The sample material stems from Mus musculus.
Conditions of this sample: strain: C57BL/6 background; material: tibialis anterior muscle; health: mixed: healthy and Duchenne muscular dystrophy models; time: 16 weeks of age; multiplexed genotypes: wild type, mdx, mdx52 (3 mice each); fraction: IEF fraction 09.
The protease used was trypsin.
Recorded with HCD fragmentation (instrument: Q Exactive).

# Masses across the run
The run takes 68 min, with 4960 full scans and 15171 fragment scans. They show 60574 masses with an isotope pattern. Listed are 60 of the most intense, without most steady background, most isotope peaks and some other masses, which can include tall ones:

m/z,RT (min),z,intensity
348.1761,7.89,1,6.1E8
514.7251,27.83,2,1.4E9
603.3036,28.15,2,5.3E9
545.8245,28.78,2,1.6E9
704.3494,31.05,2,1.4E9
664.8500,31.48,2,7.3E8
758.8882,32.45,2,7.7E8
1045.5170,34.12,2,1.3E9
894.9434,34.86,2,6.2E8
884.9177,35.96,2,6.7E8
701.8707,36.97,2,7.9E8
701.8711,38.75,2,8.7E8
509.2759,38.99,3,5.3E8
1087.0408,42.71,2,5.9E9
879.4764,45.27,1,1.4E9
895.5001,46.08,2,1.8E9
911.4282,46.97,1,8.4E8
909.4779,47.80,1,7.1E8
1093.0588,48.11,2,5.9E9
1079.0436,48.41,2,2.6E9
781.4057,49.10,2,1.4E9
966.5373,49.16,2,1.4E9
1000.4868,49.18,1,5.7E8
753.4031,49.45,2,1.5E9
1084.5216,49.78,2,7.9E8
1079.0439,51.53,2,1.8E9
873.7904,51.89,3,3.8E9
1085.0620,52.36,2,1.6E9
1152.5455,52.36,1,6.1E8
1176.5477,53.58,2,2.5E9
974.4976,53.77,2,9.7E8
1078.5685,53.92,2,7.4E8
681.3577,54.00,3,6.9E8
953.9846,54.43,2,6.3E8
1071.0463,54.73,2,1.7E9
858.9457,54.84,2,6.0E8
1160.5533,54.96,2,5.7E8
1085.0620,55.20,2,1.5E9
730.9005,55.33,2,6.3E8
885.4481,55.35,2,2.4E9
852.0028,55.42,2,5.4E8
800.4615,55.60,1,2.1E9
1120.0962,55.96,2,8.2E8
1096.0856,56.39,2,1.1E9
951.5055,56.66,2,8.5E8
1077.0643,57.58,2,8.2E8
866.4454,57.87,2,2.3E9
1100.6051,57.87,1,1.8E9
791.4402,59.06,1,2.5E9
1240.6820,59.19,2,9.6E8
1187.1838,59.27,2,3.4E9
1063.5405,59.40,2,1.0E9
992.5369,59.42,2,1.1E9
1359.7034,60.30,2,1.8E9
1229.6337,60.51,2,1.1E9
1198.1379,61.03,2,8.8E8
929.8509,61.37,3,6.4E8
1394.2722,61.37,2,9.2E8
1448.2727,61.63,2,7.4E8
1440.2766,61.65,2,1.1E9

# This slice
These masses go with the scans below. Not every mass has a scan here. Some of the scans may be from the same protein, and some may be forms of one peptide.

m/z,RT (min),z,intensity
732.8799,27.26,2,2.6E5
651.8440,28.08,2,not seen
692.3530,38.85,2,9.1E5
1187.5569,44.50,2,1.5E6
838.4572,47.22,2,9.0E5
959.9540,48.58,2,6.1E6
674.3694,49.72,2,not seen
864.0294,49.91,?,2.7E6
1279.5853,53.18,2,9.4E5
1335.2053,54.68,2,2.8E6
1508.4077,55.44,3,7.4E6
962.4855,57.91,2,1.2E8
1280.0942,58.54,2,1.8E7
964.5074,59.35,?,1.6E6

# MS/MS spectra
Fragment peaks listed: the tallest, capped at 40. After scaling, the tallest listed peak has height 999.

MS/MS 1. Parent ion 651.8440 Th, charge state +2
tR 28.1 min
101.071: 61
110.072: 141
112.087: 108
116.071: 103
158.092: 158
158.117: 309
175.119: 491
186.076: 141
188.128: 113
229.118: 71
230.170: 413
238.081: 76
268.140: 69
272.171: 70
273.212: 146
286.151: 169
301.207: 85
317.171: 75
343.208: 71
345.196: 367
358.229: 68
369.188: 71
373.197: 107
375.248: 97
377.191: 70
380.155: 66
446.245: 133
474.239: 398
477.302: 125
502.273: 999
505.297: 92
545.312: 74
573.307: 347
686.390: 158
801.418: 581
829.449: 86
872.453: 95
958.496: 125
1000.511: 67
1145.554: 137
ID: (tmt)-DEVLDAQQR
Conf.: 0.99
Ions assigned: 101.071 [imm. Q]; 112.087 [imm. R-NH3]; 158.092 [y(1)-NH3]; 175.119 [y(1)]; 229.118 [internal EV]; 230.170 [tag ion]; 286.151 [y(2)-NH3]; 345.196 [b(1)]; 446.245 [a(2)]; 474.239 [b(2)]; 502.273 [y(4)]; 545.312 [a(3)]; 573.307 [b(3)]; 686.390 [b(4)]; 801.418 [b(5)]; 829.449 [y(7)]; 872.453 [b(6)]; 958.496 [y(8)]; 1000.511 [b(7)]

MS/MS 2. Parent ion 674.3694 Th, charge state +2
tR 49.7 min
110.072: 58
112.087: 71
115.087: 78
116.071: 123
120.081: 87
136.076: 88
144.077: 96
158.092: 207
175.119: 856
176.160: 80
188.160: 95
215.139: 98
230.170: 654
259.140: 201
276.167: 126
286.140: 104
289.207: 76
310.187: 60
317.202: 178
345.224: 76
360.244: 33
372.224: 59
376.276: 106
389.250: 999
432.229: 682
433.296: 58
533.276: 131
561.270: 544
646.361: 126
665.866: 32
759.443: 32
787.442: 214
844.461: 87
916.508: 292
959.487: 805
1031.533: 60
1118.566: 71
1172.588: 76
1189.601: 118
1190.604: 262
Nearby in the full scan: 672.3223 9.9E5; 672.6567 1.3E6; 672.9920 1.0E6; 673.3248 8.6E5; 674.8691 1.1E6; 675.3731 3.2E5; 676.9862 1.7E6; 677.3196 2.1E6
ID: (tmt)-SDELLGDLTR
Conf.: 0.99
Ions assigned: 112.087 [imm. R-NH3]; 158.092 [y(1)-NH3]; 175.119 [y(1)]; 215.139 [internal LT]; 230.170 [tag ion]; 259.140 [y(2)-NH3]; 276.167 [y(2)]; 286.140 [internal LGD]; 289.207 [a(1)]; 317.202 [b(1)]; 372.224 [y(3)-NH3]; 389.250 [y(3)]; 432.229 [b(2)]; 533.276 [a(3)]; 561.270 [b(3)]; 759.443 [a(5)]; 787.442 [b(5)]; 844.461 [b(6)]; 916.508 [y(8)]; 959.487 [b(7)]; 1031.533 [y(9)]

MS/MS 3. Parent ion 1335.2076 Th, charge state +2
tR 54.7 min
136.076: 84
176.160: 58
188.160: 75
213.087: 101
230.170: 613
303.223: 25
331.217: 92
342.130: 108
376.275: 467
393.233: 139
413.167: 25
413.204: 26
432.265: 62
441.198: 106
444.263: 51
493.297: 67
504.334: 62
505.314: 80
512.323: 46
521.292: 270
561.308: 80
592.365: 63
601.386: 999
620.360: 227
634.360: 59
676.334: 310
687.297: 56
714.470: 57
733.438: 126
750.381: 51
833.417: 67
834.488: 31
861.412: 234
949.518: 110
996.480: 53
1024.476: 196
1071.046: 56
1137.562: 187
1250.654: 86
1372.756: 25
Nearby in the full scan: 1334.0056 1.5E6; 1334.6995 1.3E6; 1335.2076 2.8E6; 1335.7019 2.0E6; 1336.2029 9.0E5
ID: (tmt)-TTEDGQYIIPDEVYTIPQK(tmt) at M+1
Conf.: 0.99
Ions assigned: 136.076 [imm. Y]; 213.087 [internal PD]; 230.170 [tag ion]; 303.223 [a(1)]; 331.217 [b(1)]; 342.130 [internal PDE]; 376.275 [y(1)]; 432.265 [b(2)]; 441.198 [internal PDEV]; 504.334 [y(2)]; 561.308 [b(3)]; 601.386 [y(3)]; 676.334 [b(4)]; 714.470 [y(4)]; 833.417 [a(6)]; 861.412 [b(6)]; 996.480 [a(7)]; 1024.476 [b(7)]; 1137.562 [b(8)]; 1250.654 [b(9)]

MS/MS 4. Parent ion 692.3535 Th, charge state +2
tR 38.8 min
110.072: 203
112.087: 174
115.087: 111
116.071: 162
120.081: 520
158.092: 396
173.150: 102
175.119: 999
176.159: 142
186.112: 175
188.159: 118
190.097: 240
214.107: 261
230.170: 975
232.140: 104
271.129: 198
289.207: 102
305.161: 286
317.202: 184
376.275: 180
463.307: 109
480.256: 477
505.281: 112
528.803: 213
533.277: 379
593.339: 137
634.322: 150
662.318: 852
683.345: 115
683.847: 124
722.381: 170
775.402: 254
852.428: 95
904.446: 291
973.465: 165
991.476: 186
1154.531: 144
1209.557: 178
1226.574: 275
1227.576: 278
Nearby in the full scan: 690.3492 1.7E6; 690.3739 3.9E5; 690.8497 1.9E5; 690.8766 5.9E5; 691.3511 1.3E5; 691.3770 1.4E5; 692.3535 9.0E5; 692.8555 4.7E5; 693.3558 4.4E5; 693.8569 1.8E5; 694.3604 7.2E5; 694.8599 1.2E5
ID: (tmt)-SSEEIESAFR
Conf.: 0.99
Ions assigned: 112.087 [imm. R-NH3]; 120.081 [imm. F]; 158.092 [y(1)-NH3]; 175.119 [y(1)]; 230.170 [tag ion]; 289.207 [a(1)]; 305.161 [y(2)-NH3]; 317.202 [b(1)]; 480.256 [y(4)]; 505.281 [a(3)]; 533.277 [b(3)]; 634.322 [a(4)]; 662.318 [b(4)]; 683.345 [precursor-H2O^2+]; 683.847 [precursor-H2O^2+ M+1]; 722.381 [y(6)]; 775.402 [b(5)]; 904.446 [b(6)]; 973.465 [b(7)-H2O]; 991.476 [b(7)]

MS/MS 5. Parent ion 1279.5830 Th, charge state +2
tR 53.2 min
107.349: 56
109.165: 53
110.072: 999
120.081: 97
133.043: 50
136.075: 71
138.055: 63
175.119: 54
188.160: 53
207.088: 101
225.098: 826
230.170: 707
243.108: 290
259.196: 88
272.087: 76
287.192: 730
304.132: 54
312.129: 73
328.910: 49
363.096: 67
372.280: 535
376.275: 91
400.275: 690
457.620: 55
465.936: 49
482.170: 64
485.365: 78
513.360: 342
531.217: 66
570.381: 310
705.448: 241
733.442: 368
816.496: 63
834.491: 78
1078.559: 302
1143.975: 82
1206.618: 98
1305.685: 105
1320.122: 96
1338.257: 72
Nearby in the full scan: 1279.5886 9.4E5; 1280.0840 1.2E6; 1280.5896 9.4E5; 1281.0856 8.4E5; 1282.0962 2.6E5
ID: (tmt)-GILGYTEDQVVSC(cam)DFNSNSHS
Conf.: 0.99
Ions assigned: 110.072 [imm. H]; 120.081 [imm. F]; 133.043 [imm. C(cam)]; 136.075 [imm. Y]; 225.098 [y(2)-H2O]; 230.170 [tag ion]; 243.108 [y(2)]; 259.196 [a(1)]; 287.192 [b(1)]; 312.129 [y(3)-H2O]; 363.096 [internal SC(cam)D]; 372.280 [a(2)]; 400.275 [b(2)]; 485.365 [a(3)]; 513.360 [b(3)]; 531.217 [y(5)]; 570.381 [b(4)]; 705.448 [a(5)]; 733.442 [b(5)]; 834.491 [b(6)]; 1078.559 [b(8)]; 1206.618 [b(9)]; 1305.685 [b(10)]

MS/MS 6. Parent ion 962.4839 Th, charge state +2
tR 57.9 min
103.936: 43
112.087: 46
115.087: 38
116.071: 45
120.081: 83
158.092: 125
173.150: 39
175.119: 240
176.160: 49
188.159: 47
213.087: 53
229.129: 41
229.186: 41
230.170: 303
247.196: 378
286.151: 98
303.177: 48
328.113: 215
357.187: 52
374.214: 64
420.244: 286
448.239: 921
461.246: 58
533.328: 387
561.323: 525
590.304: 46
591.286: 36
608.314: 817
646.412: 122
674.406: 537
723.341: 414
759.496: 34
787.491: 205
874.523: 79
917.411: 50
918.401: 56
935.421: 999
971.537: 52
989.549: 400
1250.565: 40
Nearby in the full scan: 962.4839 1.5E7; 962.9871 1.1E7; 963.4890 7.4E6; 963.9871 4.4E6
ID: (tmt)-W(diox)LLLSDPDDFSAGAR
Conf.: 0.90
Ions assigned: 112.087 [imm. R-NH3]; 120.081 [imm. F]; 158.092 [y(1)-NH3]; 175.119 [y(1)]; 213.087 [internal DP]; 229.129 [y(2)-NH3]; 230.170 [tag ion]; 286.151 [y(3)-NH3]; 303.177 [y(3)]; 328.113 [internal DPD]; 357.187 [y(4)-NH3]; 374.214 [y(4)]; 420.244 [a(1)]; 448.239 [b(1)]; 461.246 [y(5)]; 533.328 [a(2)]; 561.323 [b(2)]; 590.304 [y(6)-H2O]; 591.286 [y(6)-NH3]; 608.314 [y(6)]; 646.412 [a(3)]; 674.406 [b(3)]; 723.341 [y(7)]; 759.496 [a(4)]; 787.491 [b(4)]; 874.523 [b(5)]; 917.411 [y(9)-H2O]; 918.401 [y(9)-NH3]; 935.421 [y(9)]; 971.537 [b(6)-H2O]; 989.549 [b(6)]; 1250.565 [y(12)]

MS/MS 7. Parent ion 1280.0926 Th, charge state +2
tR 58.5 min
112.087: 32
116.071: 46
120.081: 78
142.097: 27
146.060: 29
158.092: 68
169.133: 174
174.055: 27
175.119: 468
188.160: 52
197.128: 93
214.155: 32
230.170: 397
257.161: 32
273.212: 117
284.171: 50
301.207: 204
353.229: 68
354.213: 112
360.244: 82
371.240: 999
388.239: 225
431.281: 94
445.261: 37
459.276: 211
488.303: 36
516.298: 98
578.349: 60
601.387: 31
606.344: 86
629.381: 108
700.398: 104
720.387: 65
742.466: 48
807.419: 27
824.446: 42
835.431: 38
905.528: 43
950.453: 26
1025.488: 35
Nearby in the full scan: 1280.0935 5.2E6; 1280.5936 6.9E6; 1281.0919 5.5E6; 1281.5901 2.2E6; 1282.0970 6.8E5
ID: (tmt)-ASAFNSW(diox)FENAEEDLTDPVR
Conf.: 0.90
Ions assigned: 112.087 [imm. R-NH3]; 120.081 [imm. F]; 158.092 [y(1)-NH3]; 169.133 [internal PV-CO]; 175.119 [y(1)]; 197.128 [internal PV]; 230.170 [tag ion]; 257.161 [y(2)-NH3]; 273.212 [a(1)]; 301.207 [b(1)]; 353.229 [y(3)-H2O]; 354.213 [y(3)-NH3]; 360.244 [a(2)]; 371.240 [y(3)]; 388.239 [b(2)]; 431.281 [a(3)]; 459.276 [b(3)]; 578.349 [a(4)]; 606.344 [b(4)]; 700.398 [y(6)]; 720.387 [b(5)]; 807.419 [b(6)]; 1025.488 [b(7)]

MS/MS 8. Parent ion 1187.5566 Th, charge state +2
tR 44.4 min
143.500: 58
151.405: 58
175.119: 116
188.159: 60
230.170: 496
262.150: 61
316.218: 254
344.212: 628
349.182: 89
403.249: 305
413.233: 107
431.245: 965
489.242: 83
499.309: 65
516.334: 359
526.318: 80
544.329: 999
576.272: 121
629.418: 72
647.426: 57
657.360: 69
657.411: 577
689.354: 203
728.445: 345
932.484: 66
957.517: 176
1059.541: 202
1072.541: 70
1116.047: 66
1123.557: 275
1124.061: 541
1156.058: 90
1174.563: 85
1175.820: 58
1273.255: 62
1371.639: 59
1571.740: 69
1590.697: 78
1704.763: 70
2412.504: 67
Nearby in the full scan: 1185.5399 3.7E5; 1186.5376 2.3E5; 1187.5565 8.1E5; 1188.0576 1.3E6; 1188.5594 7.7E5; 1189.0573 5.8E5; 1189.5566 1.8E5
ID: (tmt)-NSLLAGGDDDTM(ox)SVISGM(ox)SSR
Conf.: 0.99
Ions assigned: 175.119 [y(1)]; 230.170 [tag ion]; 262.150 [y(2)]; 316.218 [a(1)]; 344.212 [b(1)]; 349.182 [y(3)]; 403.249 [a(2)]; 413.233 [b(2)-H2O]; 431.245 [b(2)]; 489.242 [y(5)-CH4SO]; 516.334 [a(3)]; 526.318 [b(3)-H2O]; 544.329 [b(3)]; 576.272 [y(6)-CH4SO]; 629.418 [a(4)]; 657.411 [b(4)]; 689.354 [y(7)-CH4SO]; 728.445 [b(5)]; 957.517 [b(8)]; 1072.541 [b(9)]

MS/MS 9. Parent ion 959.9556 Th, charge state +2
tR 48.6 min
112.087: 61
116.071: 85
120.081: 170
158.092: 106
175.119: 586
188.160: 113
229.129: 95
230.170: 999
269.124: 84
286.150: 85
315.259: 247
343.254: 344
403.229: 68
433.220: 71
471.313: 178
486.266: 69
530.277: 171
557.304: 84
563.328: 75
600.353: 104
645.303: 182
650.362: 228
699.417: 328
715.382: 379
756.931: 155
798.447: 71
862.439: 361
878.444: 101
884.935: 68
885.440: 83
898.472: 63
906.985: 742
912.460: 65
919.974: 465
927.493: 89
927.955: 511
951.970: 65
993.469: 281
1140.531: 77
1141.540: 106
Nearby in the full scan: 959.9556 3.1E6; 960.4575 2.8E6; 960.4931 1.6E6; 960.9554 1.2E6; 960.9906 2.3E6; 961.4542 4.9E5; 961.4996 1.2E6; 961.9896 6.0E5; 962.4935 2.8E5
ID: (tmt)-LQEDYDM(ox)ESLFQR
Conf.: 0.99
Ions assigned: 112.087 [imm. R-NH3]; 120.081 [imm. F]; 158.092 [y(1)-NH3]; 175.119 [y(1)]; 230.170 [tag ion]; 286.150 [y(2)-NH3]; 315.259 [a(1)]; 343.254 [b(1)]; 433.220 [y(3)-NH3]; 471.313 [b(2)]; 563.328 [y(4)]; 600.353 [b(3)]; 650.362 [y(5)]; 715.382 [b(4)]; 862.439 [y(7)-CH4SO]; 878.444 [b(5)]; 927.955 [precursor-CH4SO^2+]; 993.469 [b(6)]; 1140.531 [y(9)-CH4SO]; 1141.540 [y(9)-CH4SO M+1]

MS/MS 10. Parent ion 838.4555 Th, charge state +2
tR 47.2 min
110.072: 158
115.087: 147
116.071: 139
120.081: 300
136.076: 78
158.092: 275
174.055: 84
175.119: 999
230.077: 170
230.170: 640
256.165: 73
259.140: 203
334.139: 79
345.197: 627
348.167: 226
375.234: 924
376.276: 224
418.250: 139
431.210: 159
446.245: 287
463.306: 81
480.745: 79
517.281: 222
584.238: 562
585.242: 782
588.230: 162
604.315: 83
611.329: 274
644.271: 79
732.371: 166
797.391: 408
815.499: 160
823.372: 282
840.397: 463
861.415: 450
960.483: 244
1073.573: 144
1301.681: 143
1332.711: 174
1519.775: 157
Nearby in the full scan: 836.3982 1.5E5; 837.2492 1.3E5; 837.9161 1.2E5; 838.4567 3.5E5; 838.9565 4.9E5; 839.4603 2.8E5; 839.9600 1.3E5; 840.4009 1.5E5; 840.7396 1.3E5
ID: (tmt)-DTASQEVLIDVTR
Conf.: 0.99
Ions assigned: 158.092 [y(1)-NH3]; 175.119 [y(1)]; 230.170 [tag ion]; 259.140 [y(2)-NH3]; 345.197 [b(1)]; 375.234 [y(3)]; 418.250 [a(2)]; 446.245 [b(2)]; 517.281 [b(3)]; 604.315 [b(4)]; 732.371 [b(5)]; 815.499 [y(7)]; 861.415 [b(6)]; 960.483 [b(7)]; 1073.573 [b(8)]; 1301.681 [b(10)]

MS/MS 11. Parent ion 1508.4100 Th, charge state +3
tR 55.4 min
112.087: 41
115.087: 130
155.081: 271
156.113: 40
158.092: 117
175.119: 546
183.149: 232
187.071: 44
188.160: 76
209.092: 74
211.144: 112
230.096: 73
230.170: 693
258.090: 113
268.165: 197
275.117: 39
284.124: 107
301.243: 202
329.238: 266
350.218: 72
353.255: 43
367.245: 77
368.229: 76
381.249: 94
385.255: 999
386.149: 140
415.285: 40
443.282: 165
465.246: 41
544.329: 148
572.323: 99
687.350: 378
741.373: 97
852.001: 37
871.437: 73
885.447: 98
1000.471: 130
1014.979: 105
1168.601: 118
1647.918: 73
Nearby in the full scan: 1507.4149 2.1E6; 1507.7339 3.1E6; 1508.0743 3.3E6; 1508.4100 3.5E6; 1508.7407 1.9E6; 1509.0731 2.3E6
ID: (tmt)-VNEDTM(ox)EPLRDSEGLC(cam)IPC(cam)QPGEPGLLVGQINQQDPLR at M+3
Conf.: 0.30
Alternatives: (tmt)-VNEDTMEPLRDSEGLC(cam)IPC(cam)QP(ox)GEPGLLVGQINQQDPLR at M+3 (0.25)
The peaks do not settle the modification site.
Ions assigned, taking the likeliest candidate: 112.087 [imm. R-NH3]; 155.081 [internal PG]; 158.092 [y(1)-NH3]; 175.119 [y(1)]; 183.149 [internal PL-CO]; 187.071 [internal EG]; 211.144 [internal PL]; 230.096 [internal PC(cam)-CO]; 230.170 [tag ion]; 258.090 [internal PC(cam)]; 268.165 [internal PGL]; 284.124 [internal PGE]; 301.243 [a(1)]; 329.238 [b(1)]; 367.245 [y(3)-H2O]; 368.229 [y(3)-NH3]; 381.249 [internal PGLL]; 385.255 [y(3)]; 386.149 [internal PC(cam)Q]; 415.285 [a(2)]; 443.282 [b(2)]; 544.329 [a(3)]; 572.323 [b(3)]; 687.350 [b(4)]; 871.437 [b(6)-CH4SO]; 1000.471 [b(7)-CH4SO]; 1168.601 [y(10)]; 1647.918 [y(15)]

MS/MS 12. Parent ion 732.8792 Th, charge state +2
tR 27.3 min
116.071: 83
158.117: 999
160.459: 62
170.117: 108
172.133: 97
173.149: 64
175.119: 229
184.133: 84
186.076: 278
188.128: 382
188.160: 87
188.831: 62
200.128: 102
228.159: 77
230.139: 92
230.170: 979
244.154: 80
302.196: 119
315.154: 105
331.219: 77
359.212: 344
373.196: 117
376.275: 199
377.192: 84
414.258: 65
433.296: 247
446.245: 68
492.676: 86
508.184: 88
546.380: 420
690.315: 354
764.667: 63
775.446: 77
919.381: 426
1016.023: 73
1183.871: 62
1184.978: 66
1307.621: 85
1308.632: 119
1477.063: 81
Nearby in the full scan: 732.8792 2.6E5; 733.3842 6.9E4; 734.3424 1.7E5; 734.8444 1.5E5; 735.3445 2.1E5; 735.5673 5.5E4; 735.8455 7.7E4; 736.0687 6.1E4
ID: (tmt)-ESEDNDLGK(tmt)
Conf.: 0.80
Ions assigned: 230.170 [tag ion]; 331.219 [a(1)]; 359.212 [b(1)]; 376.275 [y(1)]; 433.296 [y(2)]; 446.245 [b(2)]; 546.380 [y(3)]; 690.315 [b(4)]; 775.446 [y(5)]; 919.381 [b(6)]

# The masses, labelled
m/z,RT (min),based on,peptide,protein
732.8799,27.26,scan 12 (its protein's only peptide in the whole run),(tmt)-ESEDNDLGK(tmt) (uncertain),"Htatsf1, if the peptide is right (rests on one peptide)"
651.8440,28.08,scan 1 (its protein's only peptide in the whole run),(tmt)-DEVLDAQQR,Nos3 (rests on one peptide)
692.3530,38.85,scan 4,(tmt)-SSEEIESAFR,Sptan1
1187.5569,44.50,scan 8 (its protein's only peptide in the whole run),(tmt)-NSLLAGGDDDTM(ox)SVISGM(ox)SSR,Stag2 (rests on one peptide)
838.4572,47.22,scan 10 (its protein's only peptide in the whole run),(tmt)-DTASQEVLIDVTR,Ralgapa1 (rests on one peptide)
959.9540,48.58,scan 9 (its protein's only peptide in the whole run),(tmt)-LQEDYDM(ox)ESLFQR,Serpinb9 (rests on one peptide)
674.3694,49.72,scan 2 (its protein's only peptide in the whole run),(tmt)-SDELLGDLTR,Phldb2 (rests on one peptide)
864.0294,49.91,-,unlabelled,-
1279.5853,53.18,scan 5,(tmt)-GILGYTEDQVVSC(cam)DFNSNSHS,Gapdh
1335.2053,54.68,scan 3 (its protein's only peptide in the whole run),(tmt)-TTEDGQYIIPDEVYTIPQK(tmt) at M+1,Mpeg1 (rests on one peptide)
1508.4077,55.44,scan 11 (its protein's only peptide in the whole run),(tmt)-VNEDTM(ox)EPLRDSEGLC(cam)IPC(cam)QPGEPGLLVGQINQQDPLR at M+3 (only a guess),"Slc27a1, if the peptide is right (rests on one peptide)"
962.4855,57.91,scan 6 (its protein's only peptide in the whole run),(tmt)-W(diox)LLLSDPDDFSAGAR,Dysf (rests on one peptide)
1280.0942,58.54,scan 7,(tmt)-ASAFNSW(diox)FENAEEDLTDPVR,Sptan1
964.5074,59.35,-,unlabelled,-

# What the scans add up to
- Scans 4 and 7: 2 peptides of Spectrin alpha chain, non-erythrocytic 1 (Sptan1, P16546). These scans cover residues 2100-2119 and 2405-2414 of its 2472 residues.